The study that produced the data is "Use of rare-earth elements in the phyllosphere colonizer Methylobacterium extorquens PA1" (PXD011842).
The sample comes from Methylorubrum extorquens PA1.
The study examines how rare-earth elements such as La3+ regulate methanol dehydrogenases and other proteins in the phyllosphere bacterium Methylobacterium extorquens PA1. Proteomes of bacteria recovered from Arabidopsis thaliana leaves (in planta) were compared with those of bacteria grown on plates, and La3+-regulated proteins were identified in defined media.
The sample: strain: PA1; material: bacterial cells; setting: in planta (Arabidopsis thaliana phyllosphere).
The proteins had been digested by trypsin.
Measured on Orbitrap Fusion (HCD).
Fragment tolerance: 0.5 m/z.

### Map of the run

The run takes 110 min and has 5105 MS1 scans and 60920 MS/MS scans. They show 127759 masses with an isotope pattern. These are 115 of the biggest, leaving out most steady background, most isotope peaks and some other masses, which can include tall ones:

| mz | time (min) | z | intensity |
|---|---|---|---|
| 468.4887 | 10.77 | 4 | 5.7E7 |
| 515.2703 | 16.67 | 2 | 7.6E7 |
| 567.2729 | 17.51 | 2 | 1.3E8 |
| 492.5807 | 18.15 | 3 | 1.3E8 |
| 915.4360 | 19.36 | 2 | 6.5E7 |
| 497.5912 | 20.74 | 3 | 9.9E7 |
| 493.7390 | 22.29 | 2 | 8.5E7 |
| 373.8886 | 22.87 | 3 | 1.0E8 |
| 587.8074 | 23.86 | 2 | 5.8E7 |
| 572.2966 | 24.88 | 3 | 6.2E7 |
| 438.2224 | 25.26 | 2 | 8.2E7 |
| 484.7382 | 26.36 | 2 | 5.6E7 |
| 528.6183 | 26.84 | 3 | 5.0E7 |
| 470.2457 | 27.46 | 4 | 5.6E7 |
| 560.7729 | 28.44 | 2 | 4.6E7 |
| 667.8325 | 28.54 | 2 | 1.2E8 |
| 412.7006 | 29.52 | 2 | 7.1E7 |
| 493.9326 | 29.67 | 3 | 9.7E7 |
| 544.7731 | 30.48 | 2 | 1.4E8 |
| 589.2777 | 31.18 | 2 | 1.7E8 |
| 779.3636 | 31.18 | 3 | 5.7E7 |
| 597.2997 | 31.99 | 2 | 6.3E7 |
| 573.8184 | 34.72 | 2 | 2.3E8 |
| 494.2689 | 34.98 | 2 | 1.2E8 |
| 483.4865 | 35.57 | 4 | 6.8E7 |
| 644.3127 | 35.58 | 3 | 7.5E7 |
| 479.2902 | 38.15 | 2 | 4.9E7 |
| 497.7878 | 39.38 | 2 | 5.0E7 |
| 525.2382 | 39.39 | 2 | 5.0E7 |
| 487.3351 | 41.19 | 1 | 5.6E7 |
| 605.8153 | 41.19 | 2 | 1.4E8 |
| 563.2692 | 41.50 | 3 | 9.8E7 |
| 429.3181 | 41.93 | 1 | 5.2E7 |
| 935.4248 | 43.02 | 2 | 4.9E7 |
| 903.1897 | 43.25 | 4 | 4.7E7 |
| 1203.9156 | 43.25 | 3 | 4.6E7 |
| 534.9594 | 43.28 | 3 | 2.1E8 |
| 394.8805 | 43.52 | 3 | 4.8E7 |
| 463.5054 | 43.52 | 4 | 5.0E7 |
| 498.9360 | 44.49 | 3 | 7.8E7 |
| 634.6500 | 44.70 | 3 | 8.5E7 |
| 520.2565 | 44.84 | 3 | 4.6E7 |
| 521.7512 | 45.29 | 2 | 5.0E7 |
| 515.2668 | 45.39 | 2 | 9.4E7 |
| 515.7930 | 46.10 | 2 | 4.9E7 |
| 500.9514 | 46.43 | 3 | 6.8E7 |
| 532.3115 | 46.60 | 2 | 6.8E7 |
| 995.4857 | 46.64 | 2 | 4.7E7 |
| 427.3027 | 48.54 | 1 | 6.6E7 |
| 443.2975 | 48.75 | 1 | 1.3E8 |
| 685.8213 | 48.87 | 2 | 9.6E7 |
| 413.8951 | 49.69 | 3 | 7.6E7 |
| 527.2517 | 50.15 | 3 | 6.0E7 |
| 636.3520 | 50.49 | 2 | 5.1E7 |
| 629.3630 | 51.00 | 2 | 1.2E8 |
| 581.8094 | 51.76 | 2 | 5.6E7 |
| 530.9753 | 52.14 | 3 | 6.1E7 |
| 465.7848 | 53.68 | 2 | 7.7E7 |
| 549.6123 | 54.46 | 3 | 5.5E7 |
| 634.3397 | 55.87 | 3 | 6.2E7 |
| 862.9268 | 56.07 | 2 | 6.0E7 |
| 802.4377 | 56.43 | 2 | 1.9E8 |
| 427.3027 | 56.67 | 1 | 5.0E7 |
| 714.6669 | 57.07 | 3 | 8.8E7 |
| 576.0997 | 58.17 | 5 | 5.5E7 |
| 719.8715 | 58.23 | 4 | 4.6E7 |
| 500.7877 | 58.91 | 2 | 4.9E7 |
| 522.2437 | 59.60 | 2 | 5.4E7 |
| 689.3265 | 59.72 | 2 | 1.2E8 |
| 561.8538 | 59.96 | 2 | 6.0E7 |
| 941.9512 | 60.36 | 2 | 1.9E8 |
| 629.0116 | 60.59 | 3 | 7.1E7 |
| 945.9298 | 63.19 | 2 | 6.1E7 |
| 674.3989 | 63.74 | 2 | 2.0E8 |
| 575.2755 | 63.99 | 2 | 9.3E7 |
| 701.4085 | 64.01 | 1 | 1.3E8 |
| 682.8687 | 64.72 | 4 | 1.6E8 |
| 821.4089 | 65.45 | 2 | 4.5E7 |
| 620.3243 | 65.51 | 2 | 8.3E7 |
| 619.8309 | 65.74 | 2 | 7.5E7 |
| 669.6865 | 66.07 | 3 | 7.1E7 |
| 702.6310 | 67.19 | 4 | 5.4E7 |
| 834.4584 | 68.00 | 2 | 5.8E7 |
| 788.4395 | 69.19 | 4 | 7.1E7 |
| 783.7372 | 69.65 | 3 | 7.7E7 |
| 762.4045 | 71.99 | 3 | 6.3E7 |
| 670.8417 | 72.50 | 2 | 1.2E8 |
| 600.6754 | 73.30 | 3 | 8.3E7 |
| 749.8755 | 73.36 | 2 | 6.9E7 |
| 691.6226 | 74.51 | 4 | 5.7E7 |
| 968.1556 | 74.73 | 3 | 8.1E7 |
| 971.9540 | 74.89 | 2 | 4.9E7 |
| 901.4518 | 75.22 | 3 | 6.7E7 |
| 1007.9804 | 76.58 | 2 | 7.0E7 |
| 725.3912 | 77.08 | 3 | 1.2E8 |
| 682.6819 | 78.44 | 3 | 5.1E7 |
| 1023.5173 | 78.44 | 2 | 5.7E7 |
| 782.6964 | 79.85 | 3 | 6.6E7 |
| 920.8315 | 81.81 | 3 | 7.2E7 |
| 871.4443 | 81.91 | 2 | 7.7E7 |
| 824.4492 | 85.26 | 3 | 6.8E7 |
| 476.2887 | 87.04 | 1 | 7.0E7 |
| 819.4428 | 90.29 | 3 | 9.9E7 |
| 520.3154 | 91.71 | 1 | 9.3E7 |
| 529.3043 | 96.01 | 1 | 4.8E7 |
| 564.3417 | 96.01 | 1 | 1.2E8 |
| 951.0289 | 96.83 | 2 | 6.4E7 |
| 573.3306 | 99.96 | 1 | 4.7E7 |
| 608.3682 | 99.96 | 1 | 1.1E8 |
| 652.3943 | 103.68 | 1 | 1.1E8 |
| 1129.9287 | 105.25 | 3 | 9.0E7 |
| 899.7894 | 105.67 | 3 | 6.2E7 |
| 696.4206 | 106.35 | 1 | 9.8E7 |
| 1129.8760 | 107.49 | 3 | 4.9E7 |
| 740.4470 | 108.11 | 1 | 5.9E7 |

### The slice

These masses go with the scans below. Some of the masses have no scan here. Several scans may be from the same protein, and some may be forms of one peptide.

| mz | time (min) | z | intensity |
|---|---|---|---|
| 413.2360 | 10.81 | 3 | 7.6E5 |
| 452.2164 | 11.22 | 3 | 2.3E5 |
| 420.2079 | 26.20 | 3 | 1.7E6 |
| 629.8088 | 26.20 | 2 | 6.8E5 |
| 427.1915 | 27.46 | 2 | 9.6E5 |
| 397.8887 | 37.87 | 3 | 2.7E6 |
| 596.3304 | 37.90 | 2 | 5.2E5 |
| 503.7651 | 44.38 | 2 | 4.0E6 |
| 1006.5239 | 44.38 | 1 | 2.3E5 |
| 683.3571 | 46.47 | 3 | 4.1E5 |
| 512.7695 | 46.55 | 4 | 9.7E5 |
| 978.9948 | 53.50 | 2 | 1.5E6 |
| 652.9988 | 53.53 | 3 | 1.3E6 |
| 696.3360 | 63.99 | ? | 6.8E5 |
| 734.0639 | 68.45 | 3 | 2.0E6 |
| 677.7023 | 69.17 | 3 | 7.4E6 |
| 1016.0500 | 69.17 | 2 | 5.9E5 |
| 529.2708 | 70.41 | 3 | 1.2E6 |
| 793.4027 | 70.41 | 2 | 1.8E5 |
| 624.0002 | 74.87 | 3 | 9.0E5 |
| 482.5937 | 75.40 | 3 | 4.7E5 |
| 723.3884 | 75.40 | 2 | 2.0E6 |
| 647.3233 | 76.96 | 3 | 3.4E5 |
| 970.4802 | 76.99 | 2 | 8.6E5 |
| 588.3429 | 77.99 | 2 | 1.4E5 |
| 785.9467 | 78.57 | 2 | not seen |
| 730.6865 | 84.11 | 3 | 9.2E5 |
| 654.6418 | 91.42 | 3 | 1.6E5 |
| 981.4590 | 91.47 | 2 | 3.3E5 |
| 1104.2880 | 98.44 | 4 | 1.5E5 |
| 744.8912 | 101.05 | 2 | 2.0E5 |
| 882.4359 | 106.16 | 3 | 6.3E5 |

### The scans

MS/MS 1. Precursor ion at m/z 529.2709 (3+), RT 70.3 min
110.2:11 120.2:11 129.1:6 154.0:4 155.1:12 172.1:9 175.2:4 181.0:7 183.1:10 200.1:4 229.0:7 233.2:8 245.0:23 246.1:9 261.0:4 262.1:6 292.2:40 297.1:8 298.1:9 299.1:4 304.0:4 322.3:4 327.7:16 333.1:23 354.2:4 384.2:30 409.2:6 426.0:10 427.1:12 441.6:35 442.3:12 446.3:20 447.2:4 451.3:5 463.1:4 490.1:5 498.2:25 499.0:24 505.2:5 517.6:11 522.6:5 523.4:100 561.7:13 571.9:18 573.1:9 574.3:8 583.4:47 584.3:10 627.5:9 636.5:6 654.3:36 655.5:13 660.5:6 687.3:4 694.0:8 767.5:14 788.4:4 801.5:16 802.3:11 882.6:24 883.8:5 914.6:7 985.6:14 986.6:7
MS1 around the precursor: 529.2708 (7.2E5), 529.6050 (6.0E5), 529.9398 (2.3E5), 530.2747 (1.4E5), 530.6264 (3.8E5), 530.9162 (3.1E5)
Assignment: QADEFIDLAHLASR
Assignment confidence: almost certain, 99%
Competing matches: none close
Peak labels: 110.2 -> Imm-H, 120.2 -> Imm-F, 172.1 -> a2, 175.2 -> y1, 183.1 -> b2-NH3, 200.1 -> b2, 262.1 -> y2, 292.2 -> y5(2+), 297.1 -> b3-H2O, 298.1 -> b3-NH3, 327.7 -> y6(2+), 333.1 -> y3, 384.2 -> y7(2+), 427.1 -> b4-NH3, 441.6 -> y8(2+), 446.3 -> y4, 447.2 -> y4 isotope, 498.2 -> y9(2+), 523.4 -> precursor-H2O(3+), 571.9 -> y10(2+), 583.4 -> y5, 584.3 -> y5 isotope, 627.5 -> b11(2+) or y11-H2O(2+), 636.5 -> y11(2+), 654.3 -> y6, 655.5 -> y6 isotope, 687.3 -> b6-NH3, 694.0 -> y12(2+), 767.5 -> y7, 882.6 -> y8

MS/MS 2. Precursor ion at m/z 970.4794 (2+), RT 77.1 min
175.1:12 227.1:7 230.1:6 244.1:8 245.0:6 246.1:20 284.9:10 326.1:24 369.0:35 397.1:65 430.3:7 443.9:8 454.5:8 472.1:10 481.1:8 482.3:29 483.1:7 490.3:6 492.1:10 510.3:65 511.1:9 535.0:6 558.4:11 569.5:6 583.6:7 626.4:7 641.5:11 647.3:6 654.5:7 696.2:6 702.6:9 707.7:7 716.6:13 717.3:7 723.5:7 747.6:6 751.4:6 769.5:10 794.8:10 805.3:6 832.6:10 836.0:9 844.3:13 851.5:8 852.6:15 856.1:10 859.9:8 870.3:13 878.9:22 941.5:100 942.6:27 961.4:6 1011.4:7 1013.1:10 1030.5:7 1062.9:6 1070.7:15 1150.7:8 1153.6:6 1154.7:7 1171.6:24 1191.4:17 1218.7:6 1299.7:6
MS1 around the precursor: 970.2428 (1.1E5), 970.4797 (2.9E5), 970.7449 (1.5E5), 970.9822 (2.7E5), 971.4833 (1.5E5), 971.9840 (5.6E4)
Assignment: [Gln->pyro-Glu]-QVDAIMQTEPQSAQAIAR
Assignment confidence: almost certain, 99%
Competing matches: none close
Peak labels: 175.1 -> y1, 246.1 -> y2, 326.1 -> b3, 369.0 -> a4, 397.1 -> b4, 430.3 -> y4, 482.3 -> a5, 492.1 -> b5-H2O, 510.3 -> b5, 511.1 -> b5 isotope, 558.4 -> y5, 641.5 -> b6 or y12-H2O(2+), 716.6 -> y7, 751.4 -> b7-H2O, 769.5 -> b7, 844.3 -> y8, 870.3 -> b8, 941.5 -> y9, 942.6 -> y9 isotope, 961.4 -> precursor-H2O(2+), 1070.7 -> y10, 1153.6 -> y11-H2O, 1154.7 -> y11-NH3, 1171.6 -> y11, 1299.7 -> y12

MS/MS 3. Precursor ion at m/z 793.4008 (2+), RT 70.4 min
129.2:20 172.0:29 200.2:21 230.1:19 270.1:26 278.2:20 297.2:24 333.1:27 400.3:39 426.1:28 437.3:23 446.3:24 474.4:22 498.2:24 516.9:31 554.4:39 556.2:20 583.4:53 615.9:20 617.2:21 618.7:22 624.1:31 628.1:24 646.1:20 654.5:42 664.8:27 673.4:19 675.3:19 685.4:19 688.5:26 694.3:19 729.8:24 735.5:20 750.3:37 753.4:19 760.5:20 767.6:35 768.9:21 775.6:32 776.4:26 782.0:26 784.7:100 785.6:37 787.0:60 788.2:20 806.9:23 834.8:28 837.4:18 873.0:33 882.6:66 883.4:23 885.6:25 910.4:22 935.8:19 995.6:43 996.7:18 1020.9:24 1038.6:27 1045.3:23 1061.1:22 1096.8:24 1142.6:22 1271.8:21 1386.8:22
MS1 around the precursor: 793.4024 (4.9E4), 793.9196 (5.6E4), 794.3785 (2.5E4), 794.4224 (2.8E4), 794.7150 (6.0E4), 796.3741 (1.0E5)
Same neutral mass as scan 1, in a different charge state and at about the same time. Shared peaks include that scan's b2, y4, y5, y6, y7 and y8.
Assignment: QADEFIDLAHLASR
Assignment confidence: almost certain, 99%
Competing matches: none close
Peak labels: 200.2 -> b2, 297.2 -> b3-H2O, 426.1 -> b4-H2O, 446.3 -> y4, 583.4 -> y5, 654.5 -> y6, 767.6 -> y7, 784.7 -> precursor-H2O(2+), 882.6 -> y8, 995.6 -> y9, 996.7 -> y9 isotope, 1142.6 -> y10, 1271.8 -> y11, 1386.8 -> y12

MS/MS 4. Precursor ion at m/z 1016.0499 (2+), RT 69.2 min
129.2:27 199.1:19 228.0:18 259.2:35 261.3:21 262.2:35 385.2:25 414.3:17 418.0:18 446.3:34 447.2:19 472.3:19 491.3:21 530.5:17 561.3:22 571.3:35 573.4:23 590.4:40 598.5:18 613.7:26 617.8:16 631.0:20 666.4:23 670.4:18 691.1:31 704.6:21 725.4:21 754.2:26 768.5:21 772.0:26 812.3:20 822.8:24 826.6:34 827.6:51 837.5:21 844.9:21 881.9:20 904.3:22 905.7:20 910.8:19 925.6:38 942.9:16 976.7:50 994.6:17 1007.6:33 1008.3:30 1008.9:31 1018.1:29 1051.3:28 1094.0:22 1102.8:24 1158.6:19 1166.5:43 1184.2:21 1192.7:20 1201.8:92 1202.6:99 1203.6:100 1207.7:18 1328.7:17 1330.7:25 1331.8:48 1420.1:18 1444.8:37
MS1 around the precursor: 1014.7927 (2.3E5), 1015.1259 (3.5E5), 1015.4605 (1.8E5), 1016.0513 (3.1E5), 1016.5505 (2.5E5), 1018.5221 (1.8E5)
Assignment: GFGVEVIKPYDTPVGSPIR
Assignment confidence: highly likely, 90%
Competing matches: none close
Peak labels: 262.2 -> b3, 385.2 -> y3, 472.3 -> y4 or b5-H2O, 561.3 -> a6, 571.3 -> b6-H2O, 725.4 -> y7, 826.6 -> y8, 1201.8 -> y11

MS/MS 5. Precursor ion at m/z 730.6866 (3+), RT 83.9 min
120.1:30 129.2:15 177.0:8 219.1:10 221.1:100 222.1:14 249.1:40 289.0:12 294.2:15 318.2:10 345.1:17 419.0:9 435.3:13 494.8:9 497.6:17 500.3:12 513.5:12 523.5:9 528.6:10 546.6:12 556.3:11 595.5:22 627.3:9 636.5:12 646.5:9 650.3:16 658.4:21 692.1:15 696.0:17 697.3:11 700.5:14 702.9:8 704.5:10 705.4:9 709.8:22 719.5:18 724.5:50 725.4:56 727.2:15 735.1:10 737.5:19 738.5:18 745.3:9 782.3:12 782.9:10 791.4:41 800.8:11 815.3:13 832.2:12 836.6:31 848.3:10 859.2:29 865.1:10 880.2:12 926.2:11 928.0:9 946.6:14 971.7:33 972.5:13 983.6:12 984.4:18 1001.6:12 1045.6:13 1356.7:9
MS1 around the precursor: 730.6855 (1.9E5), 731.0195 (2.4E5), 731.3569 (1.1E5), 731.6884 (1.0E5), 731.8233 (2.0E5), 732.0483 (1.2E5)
Assignment: TFMDDPKAAETFVTQDVFK
Assignment confidence: highly likely, 90%
Competing matches: none close
Peak labels: 120.1 -> Imm-F, 129.2 -> y1-H2O, 221.1 -> a2, 249.1 -> b2, 294.2 -> y2, 419.0 -> y7(2+), 595.5 -> b11-H2O(2+), 636.5 -> y5, 697.3 -> y18(3+), 727.2 -> b13(2+), 737.5 -> y6, 836.6 -> y7, 971.7 -> y17(2+), 983.6 -> y8

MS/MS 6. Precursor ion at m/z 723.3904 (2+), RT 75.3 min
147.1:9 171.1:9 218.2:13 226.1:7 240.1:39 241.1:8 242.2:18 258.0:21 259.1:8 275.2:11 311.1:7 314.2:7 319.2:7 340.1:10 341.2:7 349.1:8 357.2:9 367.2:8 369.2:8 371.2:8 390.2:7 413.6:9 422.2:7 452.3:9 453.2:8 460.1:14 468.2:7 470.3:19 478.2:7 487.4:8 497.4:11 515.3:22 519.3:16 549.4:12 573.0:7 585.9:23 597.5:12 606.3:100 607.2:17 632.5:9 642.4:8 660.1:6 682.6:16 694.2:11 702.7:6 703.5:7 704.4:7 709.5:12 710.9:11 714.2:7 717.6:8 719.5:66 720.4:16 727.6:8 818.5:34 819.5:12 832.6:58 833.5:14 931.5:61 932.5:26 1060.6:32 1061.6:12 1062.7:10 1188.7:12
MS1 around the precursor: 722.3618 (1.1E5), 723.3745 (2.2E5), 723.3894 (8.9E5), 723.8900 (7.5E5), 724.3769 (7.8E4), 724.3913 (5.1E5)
Assignment: GSIQEVLLGAEMAK
Assignment confidence: almost certain, 99%
Competing matches: none close
Peak labels: 147.1 -> y1, 218.2 -> y2, 240.1 -> b3-H2O, 258.0 -> b3, 349.1 -> y3, 369.2 -> b4-NH3, 478.2 -> y4, 487.4 -> a5, 497.4 -> b5-H2O, 515.3 -> b5, 549.4 -> y5, 597.5 -> b6-NH3, 606.3 -> y6, 607.2 -> y6 isotope, 642.4 -> y12-H2O(2+), 709.5 -> b7-H2O, 719.5 -> y7, 720.4 -> y7 isotope, 727.6 -> b7, 832.6 -> y8, 833.5 -> y8 isotope, 931.5 -> y9, 932.5 -> y9 isotope, 1060.6 -> y10, 1061.6 -> y10 isotope, 1188.7 -> y11

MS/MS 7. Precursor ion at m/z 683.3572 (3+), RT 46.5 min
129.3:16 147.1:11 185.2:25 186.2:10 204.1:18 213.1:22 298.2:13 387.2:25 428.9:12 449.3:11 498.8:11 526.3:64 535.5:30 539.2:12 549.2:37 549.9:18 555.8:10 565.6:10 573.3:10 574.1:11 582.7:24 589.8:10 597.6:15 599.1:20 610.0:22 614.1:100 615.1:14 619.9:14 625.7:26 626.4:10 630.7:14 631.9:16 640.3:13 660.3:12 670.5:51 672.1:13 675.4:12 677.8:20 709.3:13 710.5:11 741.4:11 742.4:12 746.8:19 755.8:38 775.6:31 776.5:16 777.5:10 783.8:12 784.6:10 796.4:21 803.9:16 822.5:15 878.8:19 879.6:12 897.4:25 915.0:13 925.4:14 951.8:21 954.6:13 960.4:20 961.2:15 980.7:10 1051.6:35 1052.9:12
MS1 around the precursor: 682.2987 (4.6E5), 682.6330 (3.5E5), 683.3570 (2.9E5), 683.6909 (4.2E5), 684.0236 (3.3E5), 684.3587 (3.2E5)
Assignment: YRVQLDQGHEIVAYTAGK
Assignment confidence: almost certain, 99%
Competing matches: none close
Peak labels: 147.1 -> y1, 204.1 -> y2, 539.2 -> y5, 549.2 -> b9(2+), 573.3 -> y11(2+), 614.1 -> b10(2+), 660.3 -> b5, 670.5 -> b11(2+), 709.3 -> y7, 755.8 -> b13(2+), 775.6 -> b6, 776.5 -> b6 isotope, 822.5 -> y8, 951.8 -> b17(2+), 960.4 -> b8, 961.2 -> b8 isotope

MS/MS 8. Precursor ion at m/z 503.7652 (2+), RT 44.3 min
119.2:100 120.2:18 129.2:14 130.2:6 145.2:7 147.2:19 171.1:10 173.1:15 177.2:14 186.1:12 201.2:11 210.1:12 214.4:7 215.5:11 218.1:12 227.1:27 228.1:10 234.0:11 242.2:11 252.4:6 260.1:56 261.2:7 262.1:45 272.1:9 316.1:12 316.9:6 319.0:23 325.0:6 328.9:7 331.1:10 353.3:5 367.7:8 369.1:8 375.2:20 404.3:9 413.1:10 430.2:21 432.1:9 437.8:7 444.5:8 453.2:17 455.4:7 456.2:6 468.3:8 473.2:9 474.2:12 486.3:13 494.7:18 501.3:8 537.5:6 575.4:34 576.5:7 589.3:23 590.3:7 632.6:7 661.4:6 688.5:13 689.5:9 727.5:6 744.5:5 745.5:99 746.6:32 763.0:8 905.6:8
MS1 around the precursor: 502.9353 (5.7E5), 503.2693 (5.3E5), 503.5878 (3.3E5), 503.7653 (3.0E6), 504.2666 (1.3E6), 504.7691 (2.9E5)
Assignment: TC[Carbamidomethyl]GLTVDLK
Assignment confidence: almost certain, 99%
Competing matches: none close
Peak labels: 129.2 -> y1-H2O, 147.2 -> y1, 234.0 -> a2, 242.2 -> y2-H2O, 260.1 -> y2, 262.1 -> b2, 319.0 -> b3, 375.2 -> y3, 432.1 -> b4, 474.2 -> y4, 494.7 -> precursor-H2O(2+), 575.4 -> y5, 576.5 -> y5 isotope, 688.5 -> y6, 727.5 -> y7-H2O, 745.5 -> y7, 746.6 -> y7 isotope, 905.6 -> y8

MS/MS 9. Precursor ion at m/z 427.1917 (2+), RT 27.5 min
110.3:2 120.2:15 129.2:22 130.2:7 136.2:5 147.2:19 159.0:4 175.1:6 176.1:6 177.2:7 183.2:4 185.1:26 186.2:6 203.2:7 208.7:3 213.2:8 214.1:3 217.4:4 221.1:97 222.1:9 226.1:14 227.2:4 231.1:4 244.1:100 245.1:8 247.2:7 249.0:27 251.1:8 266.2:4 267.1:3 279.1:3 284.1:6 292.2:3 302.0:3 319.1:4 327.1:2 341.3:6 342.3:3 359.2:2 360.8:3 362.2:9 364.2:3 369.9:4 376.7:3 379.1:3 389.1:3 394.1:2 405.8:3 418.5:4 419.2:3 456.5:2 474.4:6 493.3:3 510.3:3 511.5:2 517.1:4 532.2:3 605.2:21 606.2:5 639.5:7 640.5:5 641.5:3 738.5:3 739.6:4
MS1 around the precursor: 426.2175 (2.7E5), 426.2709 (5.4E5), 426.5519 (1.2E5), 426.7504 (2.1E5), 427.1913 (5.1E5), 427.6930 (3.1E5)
Assignment: TFMDDPK
Assignment confidence: almost certain, 99%
Competing matches: none close
Peak labels: 120.2 -> Imm-F, 129.2 -> y1-H2O, 147.2 -> y1, 221.1 -> a2, 226.1 -> y2-H2O, 231.1 -> b2-H2O, 244.1 -> y2, 249.0 -> b2, 359.2 -> y3, 362.2 -> b3-H2O, 605.2 -> y5, 606.2 -> y5 isotope

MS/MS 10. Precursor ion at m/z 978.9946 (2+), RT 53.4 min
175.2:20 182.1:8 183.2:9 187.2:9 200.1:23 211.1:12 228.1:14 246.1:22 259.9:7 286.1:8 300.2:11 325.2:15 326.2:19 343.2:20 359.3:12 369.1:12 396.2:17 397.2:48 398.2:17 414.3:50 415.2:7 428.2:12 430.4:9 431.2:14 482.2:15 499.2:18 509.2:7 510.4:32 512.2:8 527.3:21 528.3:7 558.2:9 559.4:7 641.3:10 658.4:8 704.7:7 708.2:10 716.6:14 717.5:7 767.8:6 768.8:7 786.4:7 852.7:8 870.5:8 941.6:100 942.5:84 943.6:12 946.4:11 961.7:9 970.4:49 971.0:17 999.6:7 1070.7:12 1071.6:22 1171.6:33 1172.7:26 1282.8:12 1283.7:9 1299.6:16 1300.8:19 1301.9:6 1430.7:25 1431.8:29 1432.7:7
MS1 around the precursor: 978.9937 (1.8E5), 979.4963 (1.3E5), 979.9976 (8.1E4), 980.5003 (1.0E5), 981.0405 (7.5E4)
Against scan 2, this peptide measures about 17.03 Da heavier. The peaks in common include scan 2's y2, y4, y5, y7, y9, y10, y11 and y12. Moved by the same mass: scan 2's b3 to 343.2, b4 to 414.3, b5 to 527.3, b7 to 786.4.
Assignment: QVDAIMQTEPQSAQAIAR
Assignment confidence: almost certain, 99%
Competing matches: none close
Peak labels: 175.2 -> y1, 200.1 -> a2, 211.1 -> b2-NH3, 228.1 -> b2, 246.1 -> y2, 325.2 -> b3-H2O, 326.2 -> b3-NH3, 343.2 -> b3, 359.3 -> y3, 396.2 -> b4-H2O, 397.2 -> b4-NH3, 398.2 -> b4-NH3 isotope, 414.3 -> b4, 415.2 -> b4 isotope, 430.4 -> y4, 499.2 -> a5, 509.2 -> b5-H2O, 510.4 -> b5-NH3, 527.3 -> b5, 528.3 -> b5 isotope, 558.2 -> y5, 641.3 -> b6-NH3, 658.4 -> b6, 716.6 -> y7, 717.5 -> y7 isotope, 786.4 -> b7, 870.5 -> b8-NH3, 941.6 -> y9, 970.4 -> precursor-H2O(2+), 999.6 -> b9-NH3, 1070.7 -> y10, 1171.6 -> y11, 1172.7 -> y11 isotope, 1299.6 -> y12, 1430.7 -> y13

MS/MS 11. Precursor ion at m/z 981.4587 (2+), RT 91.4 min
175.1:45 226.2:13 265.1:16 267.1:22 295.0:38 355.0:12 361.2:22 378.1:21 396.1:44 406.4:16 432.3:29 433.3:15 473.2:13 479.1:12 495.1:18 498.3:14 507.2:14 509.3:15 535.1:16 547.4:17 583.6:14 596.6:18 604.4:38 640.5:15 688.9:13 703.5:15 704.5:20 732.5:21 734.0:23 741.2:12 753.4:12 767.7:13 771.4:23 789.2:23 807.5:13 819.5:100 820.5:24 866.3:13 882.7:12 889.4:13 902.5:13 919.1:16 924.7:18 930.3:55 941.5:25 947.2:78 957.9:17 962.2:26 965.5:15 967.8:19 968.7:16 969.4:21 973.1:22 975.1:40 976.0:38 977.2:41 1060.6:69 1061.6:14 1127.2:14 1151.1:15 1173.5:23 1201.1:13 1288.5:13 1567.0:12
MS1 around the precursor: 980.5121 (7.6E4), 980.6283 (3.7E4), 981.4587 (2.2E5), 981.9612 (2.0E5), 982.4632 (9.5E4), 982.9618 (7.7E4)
Assignment: MYTMFDILQSQGDASVR
Assignment confidence: almost certain, 99%
Competing matches: none close
Peak labels: 175.1 -> y1, 267.1 -> a2, 295.0 -> b2, 361.2 -> y3, 378.1 -> b3-H2O, 396.1 -> b3, 432.3 -> y4, 509.3 -> b4-H2O, 547.4 -> y5, 604.4 -> y6, 732.5 -> y7, 771.4 -> b6-H2O, 789.2 -> b6, 819.5 -> y8, 820.5 -> y8 isotope, 902.5 -> b7, 947.2 -> y9, 1060.6 -> y10, 1061.6 -> y10 isotope, 1173.5 -> y11, 1288.5 -> y12

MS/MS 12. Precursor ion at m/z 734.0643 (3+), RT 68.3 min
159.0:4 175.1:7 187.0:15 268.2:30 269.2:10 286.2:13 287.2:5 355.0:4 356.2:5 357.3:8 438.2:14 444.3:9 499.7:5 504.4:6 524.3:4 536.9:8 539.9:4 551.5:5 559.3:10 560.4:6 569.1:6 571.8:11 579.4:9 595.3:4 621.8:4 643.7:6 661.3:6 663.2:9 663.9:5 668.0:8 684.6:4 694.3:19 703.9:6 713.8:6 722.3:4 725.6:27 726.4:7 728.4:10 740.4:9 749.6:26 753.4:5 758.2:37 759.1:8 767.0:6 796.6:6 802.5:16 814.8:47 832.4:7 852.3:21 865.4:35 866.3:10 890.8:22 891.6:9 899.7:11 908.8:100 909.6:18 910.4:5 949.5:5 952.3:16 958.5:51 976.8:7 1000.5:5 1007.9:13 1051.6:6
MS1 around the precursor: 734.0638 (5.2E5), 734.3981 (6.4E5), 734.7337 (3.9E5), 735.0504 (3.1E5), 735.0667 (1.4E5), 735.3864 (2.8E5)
Assignment: VSVVSTIQTQPAMIADDLRR
Assignment confidence: almost certain, 99%
Competing matches: none close
Peak labels: 159.0 -> a2, 175.1 -> y1, 187.0 -> b2, 268.2 -> b3-H2O, 286.2 -> b3, 357.3 -> a4, 444.3 -> y3, 559.3 -> y4, 579.4 -> y10(2+), 643.7 -> y11(2+), 694.3 -> y12(2+), 758.2 -> y13(2+), 814.8 -> y14(2+), 865.4 -> y15(2+), 908.8 -> y16(2+), 1007.9 -> y18(2+)

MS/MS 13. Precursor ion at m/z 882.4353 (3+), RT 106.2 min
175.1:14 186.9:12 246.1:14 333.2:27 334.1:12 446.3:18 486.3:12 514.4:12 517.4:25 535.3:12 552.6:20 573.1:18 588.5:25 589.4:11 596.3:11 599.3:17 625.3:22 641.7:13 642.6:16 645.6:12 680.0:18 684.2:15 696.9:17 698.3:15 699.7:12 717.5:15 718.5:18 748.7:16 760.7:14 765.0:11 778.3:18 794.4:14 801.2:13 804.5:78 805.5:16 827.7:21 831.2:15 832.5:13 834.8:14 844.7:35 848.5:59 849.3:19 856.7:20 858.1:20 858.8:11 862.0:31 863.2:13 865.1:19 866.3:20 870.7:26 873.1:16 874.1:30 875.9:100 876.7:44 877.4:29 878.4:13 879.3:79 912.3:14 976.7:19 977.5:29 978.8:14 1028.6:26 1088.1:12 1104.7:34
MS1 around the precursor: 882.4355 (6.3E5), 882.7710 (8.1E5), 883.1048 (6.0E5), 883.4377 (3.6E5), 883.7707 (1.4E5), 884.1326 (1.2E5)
Assignment: GPDIMQAMLAGELDVGATASEAAISAR
Assignment confidence: almost certain, 99%
Competing matches: none close
Peak labels: 175.1 -> y1, 246.1 -> y2, 333.2 -> y3, 446.3 -> y4, 514.4 -> b5, 517.4 -> y5, 588.5 -> y6, 589.4 -> y6 isotope, 642.6 -> b6, 717.5 -> y7, 804.5 -> y8, 805.5 -> y8 isotope, 844.7 -> b8 or y18(2+), 875.9 -> y9, 976.7 -> y10, 1028.6 -> b10, 1104.7 -> y12

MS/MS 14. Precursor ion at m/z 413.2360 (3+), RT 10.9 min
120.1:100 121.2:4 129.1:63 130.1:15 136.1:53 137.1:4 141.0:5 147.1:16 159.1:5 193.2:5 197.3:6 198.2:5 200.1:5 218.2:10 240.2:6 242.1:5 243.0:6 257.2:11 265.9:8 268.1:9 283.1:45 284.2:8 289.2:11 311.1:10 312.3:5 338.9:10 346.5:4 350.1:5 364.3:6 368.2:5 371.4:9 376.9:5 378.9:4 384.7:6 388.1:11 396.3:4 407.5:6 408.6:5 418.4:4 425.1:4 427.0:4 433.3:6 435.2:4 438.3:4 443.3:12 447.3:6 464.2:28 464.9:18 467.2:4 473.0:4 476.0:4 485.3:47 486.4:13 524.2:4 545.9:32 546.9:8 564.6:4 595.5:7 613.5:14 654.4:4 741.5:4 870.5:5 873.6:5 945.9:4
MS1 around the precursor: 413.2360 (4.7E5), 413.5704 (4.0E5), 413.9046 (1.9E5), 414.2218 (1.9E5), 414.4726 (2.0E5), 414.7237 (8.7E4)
Assignment: FYGEKKPVAAK
Assignment confidence: almost certain, 99%
Competing matches: none close
Peak labels: 120.1 -> Imm-F, 129.1 -> y1-H2O, 136.1 -> Imm-Y, 147.1 -> y1, 200.1 -> y2-H2O, 218.2 -> y2, 283.1 -> a2, 289.2 -> y3, 311.1 -> b2, 350.1 -> b3-H2O, 371.4 -> y7(2+), 464.2 -> y9(2+), 485.3 -> y5, 486.4 -> y5 isotope, 545.9 -> y10(2+), 613.5 -> y6, 741.5 -> y7, 870.5 -> y8

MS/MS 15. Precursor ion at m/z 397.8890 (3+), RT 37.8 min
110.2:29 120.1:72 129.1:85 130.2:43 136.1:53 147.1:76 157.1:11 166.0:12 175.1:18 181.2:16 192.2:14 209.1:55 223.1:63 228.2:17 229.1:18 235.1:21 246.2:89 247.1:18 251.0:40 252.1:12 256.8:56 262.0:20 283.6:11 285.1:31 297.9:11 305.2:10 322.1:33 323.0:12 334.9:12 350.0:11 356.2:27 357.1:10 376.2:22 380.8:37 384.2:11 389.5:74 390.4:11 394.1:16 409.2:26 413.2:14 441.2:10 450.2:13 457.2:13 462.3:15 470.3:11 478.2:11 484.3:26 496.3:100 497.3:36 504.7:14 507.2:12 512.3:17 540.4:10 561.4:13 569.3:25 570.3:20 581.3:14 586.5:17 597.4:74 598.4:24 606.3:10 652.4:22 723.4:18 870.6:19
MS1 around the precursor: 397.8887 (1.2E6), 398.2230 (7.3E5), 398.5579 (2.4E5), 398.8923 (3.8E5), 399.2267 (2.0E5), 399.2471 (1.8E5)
Assignment: LAHFAGVSYVK
Assignment confidence: almost certain, 99%
Competing matches: none close
Peak labels: 110.2 -> Imm-H, 120.1 -> Imm-F, 129.1 -> y1-H2O, 136.1 -> Imm-Y, 147.1 -> y1, 157.1 -> a2, 228.2 -> y2-H2O, 229.1 -> y2-NH3, 235.1 -> b4(2+), 246.2 -> y2, 322.1 -> b3, 409.2 -> y3, 441.2 -> a4, 478.2 -> y4-H2O, 496.3 -> y4, 497.3 -> y4 isotope, 597.4 -> b6, 598.4 -> b6 isotope, 652.4 -> y6, 723.4 -> y7, 870.6 -> y8

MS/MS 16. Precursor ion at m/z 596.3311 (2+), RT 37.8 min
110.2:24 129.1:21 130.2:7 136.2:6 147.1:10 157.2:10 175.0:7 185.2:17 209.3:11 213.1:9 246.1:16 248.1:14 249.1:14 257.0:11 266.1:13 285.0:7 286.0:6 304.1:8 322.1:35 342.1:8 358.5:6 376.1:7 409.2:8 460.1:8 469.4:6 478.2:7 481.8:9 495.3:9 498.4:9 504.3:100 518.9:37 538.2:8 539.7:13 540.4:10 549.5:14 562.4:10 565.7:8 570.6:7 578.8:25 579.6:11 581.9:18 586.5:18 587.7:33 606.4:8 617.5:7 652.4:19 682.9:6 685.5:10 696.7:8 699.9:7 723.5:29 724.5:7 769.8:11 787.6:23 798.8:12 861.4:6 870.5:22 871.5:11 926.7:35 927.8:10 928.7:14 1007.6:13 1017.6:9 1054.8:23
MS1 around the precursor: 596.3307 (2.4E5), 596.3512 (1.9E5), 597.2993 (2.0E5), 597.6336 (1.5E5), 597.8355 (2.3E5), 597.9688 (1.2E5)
Same neutral mass as scan 15, at another charge and at about the same time. Recurring here: that scan's b3, y1, y2, y3, y6, y7 and y8.
Assignment: LAHFAGVSYVK
Assignment confidence: almost certain, 99%
Competing matches: none close
Peak labels: 110.2 -> Imm-H, 129.1 -> y1-H2O, 136.2 -> Imm-Y, 147.1 -> y1, 157.2 -> a2, 185.2 -> b2, 246.1 -> y2, 304.1 -> b3-H2O, 322.1 -> b3, 409.2 -> y3, 469.4 -> b4, 504.3 -> y9(2+), 539.7 -> y10(2+), 540.4 -> b5, 587.7 -> precursor-H2O(2+), 652.4 -> y6, 723.5 -> y7, 724.5 -> y7 isotope, 870.5 -> y8, 871.5 -> y8 isotope, 1007.6 -> y9, 1017.6 -> a10

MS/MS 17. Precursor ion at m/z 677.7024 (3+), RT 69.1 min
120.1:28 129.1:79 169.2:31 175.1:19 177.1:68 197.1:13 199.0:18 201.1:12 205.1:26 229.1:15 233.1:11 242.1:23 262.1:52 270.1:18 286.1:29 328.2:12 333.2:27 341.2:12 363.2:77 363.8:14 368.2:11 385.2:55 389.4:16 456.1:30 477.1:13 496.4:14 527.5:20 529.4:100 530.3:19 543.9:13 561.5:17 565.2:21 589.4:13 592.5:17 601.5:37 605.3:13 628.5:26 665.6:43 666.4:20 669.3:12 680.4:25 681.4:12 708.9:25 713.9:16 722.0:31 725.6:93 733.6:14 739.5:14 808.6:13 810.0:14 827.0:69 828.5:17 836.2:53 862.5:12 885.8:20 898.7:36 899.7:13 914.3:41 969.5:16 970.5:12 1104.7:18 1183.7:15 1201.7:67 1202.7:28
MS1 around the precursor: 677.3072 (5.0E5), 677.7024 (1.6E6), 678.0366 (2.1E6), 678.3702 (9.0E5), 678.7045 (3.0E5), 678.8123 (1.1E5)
The same neutral mass as scan 4, in a different charge state and at about the same time. Shared peaks include scan 4's b3, y3, y7 and y11.
Assignment: GFGVEVIKPYDTPVGSPIR
Assignment confidence: almost certain, 99%
Competing matches: none close
Peak labels: 120.1 -> Imm-F, 175.1 -> y1, 177.1 -> a2, 205.1 -> b2, 262.1 -> b3, 270.1 -> y2-H2O, 333.2 -> a4, 363.2 -> y7(2+), 368.2 -> y3-NH3, 385.2 -> y3, 529.4 -> y5, 530.3 -> y5 isotope, 589.4 -> b6, 592.5 -> y11-H2O(2+), 601.5 -> y11(2+), 628.5 -> y6, 665.6 -> y12(2+), 722.0 -> y13(2+), 725.6 -> y7, 808.6 -> y8-H2O, 836.2 -> y15(2+), 885.8 -> y16(2+), 914.3 -> y17(2+), 1104.7 -> y10, 1201.7 -> y11, 1202.7 -> y11 isotope

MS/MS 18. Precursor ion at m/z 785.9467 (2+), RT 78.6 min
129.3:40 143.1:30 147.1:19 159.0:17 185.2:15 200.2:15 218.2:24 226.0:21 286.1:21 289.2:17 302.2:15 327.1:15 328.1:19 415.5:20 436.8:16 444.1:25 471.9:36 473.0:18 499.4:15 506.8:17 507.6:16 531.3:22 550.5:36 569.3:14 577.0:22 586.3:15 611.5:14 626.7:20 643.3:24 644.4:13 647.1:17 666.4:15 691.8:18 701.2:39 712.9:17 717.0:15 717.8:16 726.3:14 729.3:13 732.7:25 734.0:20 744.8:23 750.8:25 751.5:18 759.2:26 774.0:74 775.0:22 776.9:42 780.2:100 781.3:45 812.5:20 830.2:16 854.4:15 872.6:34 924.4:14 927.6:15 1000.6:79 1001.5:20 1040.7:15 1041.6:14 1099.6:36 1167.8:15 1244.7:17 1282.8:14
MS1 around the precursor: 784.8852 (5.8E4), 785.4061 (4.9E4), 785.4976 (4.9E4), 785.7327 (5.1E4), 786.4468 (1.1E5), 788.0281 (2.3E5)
Assignment: AVDWVKLDLLEAAK
Assignment confidence: almost certain, 99%
Competing matches: none close
Peak labels: 129.3 -> y1-H2O, 143.1 -> a2, 147.1 -> y1, 159.0 -> Imm-W, 200.2 -> y2-H2O, 218.2 -> y2, 286.1 -> b3, 289.2 -> y3, 436.8 -> y8(2+), 444.1 -> a4, 531.3 -> y5, 550.5 -> y10(2+), 643.3 -> y11(2+), 701.2 -> y12(2+), 750.8 -> y13(2+), 776.9 -> precursor-H2O(2+), 812.5 -> b7, 872.6 -> y8, 927.6 -> b8, 1000.6 -> y9, 1001.5 -> y9 isotope, 1040.7 -> b9, 1099.6 -> y10, 1282.8 -> b11

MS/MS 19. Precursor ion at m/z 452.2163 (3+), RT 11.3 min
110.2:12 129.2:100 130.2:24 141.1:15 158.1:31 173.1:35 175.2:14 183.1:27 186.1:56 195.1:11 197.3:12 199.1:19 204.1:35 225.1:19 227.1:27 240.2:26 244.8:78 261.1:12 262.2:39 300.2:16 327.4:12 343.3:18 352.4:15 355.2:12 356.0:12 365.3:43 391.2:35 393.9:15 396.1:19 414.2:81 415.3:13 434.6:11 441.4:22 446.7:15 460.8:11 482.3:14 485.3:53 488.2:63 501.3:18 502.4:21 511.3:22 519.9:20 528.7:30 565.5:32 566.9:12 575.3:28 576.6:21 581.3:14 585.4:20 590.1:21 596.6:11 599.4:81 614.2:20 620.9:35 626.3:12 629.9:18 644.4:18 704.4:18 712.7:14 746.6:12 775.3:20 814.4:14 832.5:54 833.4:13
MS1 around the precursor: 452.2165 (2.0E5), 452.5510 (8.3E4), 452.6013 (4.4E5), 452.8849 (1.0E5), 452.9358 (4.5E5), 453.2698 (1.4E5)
Assignment: NALSHGAESPESR
Assignment confidence: almost certain, 99%
Competing matches: none close
Peak labels: 110.2 -> Imm-H, 158.1 -> a2, 175.2 -> y1, 186.1 -> b2, 244.8 -> y4(2+), 262.2 -> y2, 391.2 -> y3, 414.2 -> y12(3+), 485.3 -> y9(2+), 488.2 -> y4, 528.7 -> y10(2+), 575.3 -> y5, 585.4 -> y11(2+), 620.9 -> y12(2+), 704.4 -> y6, 775.3 -> y7, 832.5 -> y8, 833.4 -> y8 isotope

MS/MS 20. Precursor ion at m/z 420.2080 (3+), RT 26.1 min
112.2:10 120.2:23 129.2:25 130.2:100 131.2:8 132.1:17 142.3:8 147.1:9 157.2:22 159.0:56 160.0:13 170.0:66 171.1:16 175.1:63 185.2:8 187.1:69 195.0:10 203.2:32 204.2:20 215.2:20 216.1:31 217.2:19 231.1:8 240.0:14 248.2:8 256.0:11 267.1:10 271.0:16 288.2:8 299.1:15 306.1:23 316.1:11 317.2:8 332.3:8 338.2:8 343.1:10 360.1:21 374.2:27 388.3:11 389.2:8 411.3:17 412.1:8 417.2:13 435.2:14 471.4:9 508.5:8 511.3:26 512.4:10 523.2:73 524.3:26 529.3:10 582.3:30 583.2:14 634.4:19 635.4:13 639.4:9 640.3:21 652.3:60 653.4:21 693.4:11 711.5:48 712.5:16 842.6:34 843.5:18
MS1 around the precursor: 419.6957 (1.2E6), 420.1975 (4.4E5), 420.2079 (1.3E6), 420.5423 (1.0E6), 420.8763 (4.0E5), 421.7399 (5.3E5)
Assignment: TTDVMAEHGIGK
Assignment confidence: almost certain, 99%
Competing matches: none close
Peak labels: 129.2 -> y1-H2O, 147.1 -> y1, 175.1 -> a2, 185.2 -> b2-H2O, 203.2 -> b2, 374.2 -> y4, 417.2 -> b4, 471.4 -> y9(2+), 511.3 -> y5, 512.4 -> y5 isotope, 640.3 -> y6, 711.5 -> y7, 712.5 -> y7 isotope, 842.6 -> y8, 843.5 -> y8 isotope

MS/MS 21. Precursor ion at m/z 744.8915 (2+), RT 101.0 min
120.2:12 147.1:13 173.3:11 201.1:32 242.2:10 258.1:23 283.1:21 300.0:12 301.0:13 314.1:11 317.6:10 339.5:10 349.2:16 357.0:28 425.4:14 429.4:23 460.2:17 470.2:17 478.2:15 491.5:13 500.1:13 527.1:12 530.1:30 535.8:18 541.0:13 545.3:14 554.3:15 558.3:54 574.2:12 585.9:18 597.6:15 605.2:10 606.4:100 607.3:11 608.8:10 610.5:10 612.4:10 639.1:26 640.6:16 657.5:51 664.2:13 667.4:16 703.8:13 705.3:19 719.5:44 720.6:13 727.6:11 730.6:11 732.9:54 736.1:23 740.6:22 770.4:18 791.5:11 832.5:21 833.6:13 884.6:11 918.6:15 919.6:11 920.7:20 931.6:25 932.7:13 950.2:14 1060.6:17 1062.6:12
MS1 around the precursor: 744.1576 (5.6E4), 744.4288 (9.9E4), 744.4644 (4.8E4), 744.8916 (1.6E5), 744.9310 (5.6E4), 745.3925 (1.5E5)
Relative to scan 6, this peptide measures about 43.00 Da heavier. The peaks in common include scan 6's y1, y3, y4, y6, y7, y8, y9 and y10. Moved by the same mass: scan 6's b5 to 558.3, b7 to 770.4.
Assignment: [Carbamyl]-GSIQEVLLGAEMAK
Assignment confidence: highly likely, 85%
Competing matches: none close
Peak labels: 147.1 -> y1, 201.1 -> y2-NH3, 283.1 -> b3-H2O, 349.2 -> y3, 429.4 -> b4, 478.2 -> y4, 558.3 -> b5, 606.4 -> y6, 607.3 -> y6 isotope, 657.5 -> b6, 719.5 -> y7, 720.6 -> y7 isotope, 736.1 -> precursor-H2O(2+), 770.4 -> b7, 832.5 -> y8, 833.6 -> y8 isotope, 931.6 -> y9, 932.7 -> y9 isotope, 1060.6 -> y10

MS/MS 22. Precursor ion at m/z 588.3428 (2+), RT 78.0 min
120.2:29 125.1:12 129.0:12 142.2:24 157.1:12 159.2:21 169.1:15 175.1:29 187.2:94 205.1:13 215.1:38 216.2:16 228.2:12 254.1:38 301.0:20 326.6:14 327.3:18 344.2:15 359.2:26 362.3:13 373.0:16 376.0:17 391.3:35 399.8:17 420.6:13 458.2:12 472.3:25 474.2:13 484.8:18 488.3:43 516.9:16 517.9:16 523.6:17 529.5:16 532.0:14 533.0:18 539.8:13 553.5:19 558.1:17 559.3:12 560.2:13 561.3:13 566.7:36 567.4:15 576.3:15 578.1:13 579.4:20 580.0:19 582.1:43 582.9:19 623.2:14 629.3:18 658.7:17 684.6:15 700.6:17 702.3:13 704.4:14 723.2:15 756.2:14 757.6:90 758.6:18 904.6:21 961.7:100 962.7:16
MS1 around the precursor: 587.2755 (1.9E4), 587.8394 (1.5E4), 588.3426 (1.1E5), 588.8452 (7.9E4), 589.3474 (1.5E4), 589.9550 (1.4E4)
Assignment: LTGFGLVEALR
Assignment confidence: almost certain, 99%
Competing matches: none close
Peak labels: 120.2 -> Imm-F, 157.1 -> y1-H2O, 175.1 -> y1, 187.2 -> a2, 215.1 -> b2, 254.1 -> b3-H2O, 359.2 -> y3, 391.3 -> a4, 458.2 -> b5-H2O, 488.3 -> y4, 532.0 -> y10(2+), 579.4 -> precursor-H2O(2+), 700.6 -> y6, 757.6 -> y7, 758.6 -> y7 isotope, 904.6 -> y8, 961.7 -> y9, 962.7 -> y9 isotope

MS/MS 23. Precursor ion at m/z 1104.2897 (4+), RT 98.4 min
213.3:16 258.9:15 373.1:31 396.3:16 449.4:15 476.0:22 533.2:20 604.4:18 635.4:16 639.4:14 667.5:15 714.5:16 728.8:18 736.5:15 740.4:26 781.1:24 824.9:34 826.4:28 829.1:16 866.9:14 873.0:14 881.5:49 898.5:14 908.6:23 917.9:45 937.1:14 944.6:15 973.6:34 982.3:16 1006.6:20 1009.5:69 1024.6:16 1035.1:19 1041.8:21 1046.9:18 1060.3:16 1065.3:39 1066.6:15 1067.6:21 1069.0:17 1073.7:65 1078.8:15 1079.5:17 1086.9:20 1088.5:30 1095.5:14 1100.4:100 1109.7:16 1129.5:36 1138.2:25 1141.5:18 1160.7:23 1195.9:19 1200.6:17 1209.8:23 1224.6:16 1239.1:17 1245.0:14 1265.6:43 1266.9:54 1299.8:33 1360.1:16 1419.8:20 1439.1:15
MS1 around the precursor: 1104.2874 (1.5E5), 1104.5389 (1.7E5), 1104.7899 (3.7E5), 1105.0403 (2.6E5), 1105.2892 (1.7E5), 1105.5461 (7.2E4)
Assignment: no confident match

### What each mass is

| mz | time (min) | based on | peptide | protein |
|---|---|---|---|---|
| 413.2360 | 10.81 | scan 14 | FYGEKKPVAAK | ABC transporter substrate-binding protein (A0A1S1P7X0) |
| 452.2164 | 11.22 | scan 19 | NALSHGAESPESR | Chemotaxis protein CheA (A0A2N9AQA3) |
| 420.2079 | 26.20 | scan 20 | TTDVMAEHGIGK | ABC transporter substrate-binding protein (A0A1S1P7X0) |
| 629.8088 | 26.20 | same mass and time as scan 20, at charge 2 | TTDVMAEHGIGK | ABC transporter substrate-binding protein (A0A1S1P7X0) |
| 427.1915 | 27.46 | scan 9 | TFMDDPK | ABC transporter substrate-binding protein (A0A1S1P7X0) |
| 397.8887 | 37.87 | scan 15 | LAHFAGVSYVK | ABC transporter substrate-binding protein (A0A1S1P7X0) |
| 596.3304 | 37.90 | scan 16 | LAHFAGVSYVK | ABC transporter substrate-binding protein (A0A1S1P7X0) |
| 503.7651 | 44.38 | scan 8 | TC[Carbamidomethyl]GLTVDLK | ABC transporter substrate-binding protein (A0A1S1P7X0) |
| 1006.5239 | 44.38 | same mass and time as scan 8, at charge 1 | TC[Carbamidomethyl]GLTVDLK | ABC transporter substrate-binding protein (A0A1S1P7X0) |
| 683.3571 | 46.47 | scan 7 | YRVQLDQGHEIVAYTAGK | infA |
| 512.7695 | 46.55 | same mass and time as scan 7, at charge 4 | YRVQLDQGHEIVAYTAGK | infA |
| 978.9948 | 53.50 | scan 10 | QVDAIMQTEPQSAQAIAR | ABC transporter substrate-binding protein (A0A1S1P7X0) |
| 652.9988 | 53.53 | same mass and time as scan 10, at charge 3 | QVDAIMQTEPQSAQAIAR | ABC transporter substrate-binding protein (A0A1S1P7X0) |
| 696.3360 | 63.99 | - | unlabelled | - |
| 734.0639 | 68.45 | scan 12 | VSVVSTIQTQPAMIADDLRR | NYN domain-containing protein (A0A1S1P6F0) |
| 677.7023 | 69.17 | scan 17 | GFGVEVIKPYDTPVGSPIR | ABC transporter substrate-binding protein (A0A1S1P7X0) |
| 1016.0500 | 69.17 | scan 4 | GFGVEVIKPYDTPVGSPIR | ABC transporter substrate-binding protein (A0A1S1P7X0) |
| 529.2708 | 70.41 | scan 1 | QADEFIDLAHLASR | NYN domain-containing protein (A0A1S1P6F0) |
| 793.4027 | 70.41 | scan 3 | QADEFIDLAHLASR | NYN domain-containing protein (A0A1S1P6F0) |
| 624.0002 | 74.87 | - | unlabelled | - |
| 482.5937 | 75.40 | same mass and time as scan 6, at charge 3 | GSIQEVLLGAEMAK | ABC transporter substrate-binding protein (A0A1S1P7X0) |
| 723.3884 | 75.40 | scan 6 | GSIQEVLLGAEMAK | ABC transporter substrate-binding protein (A0A1S1P7X0) |
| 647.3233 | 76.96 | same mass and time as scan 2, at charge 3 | [Gln->pyro-Glu]-QVDAIMQTEPQSAQAIAR | ABC transporter substrate-binding protein (A0A1S1P7X0) |
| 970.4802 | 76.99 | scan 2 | [Gln->pyro-Glu]-QVDAIMQTEPQSAQAIAR | ABC transporter substrate-binding protein (A0A1S1P7X0) |
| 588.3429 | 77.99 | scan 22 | LTGFGLVEALR | Chemotaxis protein CheA (A0A2N9AQA3) |
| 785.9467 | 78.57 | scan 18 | AVDWVKLDLLEAAK | ABC transporter substrate-binding protein (A0A1S1P7X0) |
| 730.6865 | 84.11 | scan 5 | TFMDDPKAAETFVTQDVFK | ABC transporter substrate-binding protein (A0A1S1P7X0) |
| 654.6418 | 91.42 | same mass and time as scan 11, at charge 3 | MYTMFDILQSQGDASVR | DUF937 domain-containing protein (A0AAX3W9V4) |
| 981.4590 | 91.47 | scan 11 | MYTMFDILQSQGDASVR | DUF937 domain-containing protein (A0AAX3W9V4) |
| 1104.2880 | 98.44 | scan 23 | unlabelled | - |
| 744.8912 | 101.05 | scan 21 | [Carbamyl]-GSIQEVLLGAEMAK | ABC transporter substrate-binding protein (A0A1S1P7X0) |
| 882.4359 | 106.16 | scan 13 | GPDIMQAMLAGELDVGATASEAAISAR | ABC transporter substrate-binding protein (A0A1S1P7X0) |

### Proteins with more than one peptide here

- Scans 1, 3 and 12: 2 peptides of NYN domain-containing protein (BK022_10455, A0A1S1P6F0, Methylorubrum extorquens). These scans cover residues 136-169 of its 218 residues.
- Scans 2, 4, 5, 6, 8, 9, 10, 13, 14, 15, 16, 17, 18, 20 and 21: 11 peptides of ABC transporter substrate-binding protein (BK022_06645, A0A1S1P7X0, Methylorubrum extorquens). These scans cover residues 41-51, 56-64, 69-95, 138-151, 177-213, 221-231, 242-260, 289-300 and 307-320 of its 326 residues.
- Scans 19 and 22: 2 peptides of Chemotaxis protein CheA (TK0001_2943, A0A2N9AQA3, Methylorubrum extorquens). These scans cover residues 331-343 and 686-696 of its 748 residues.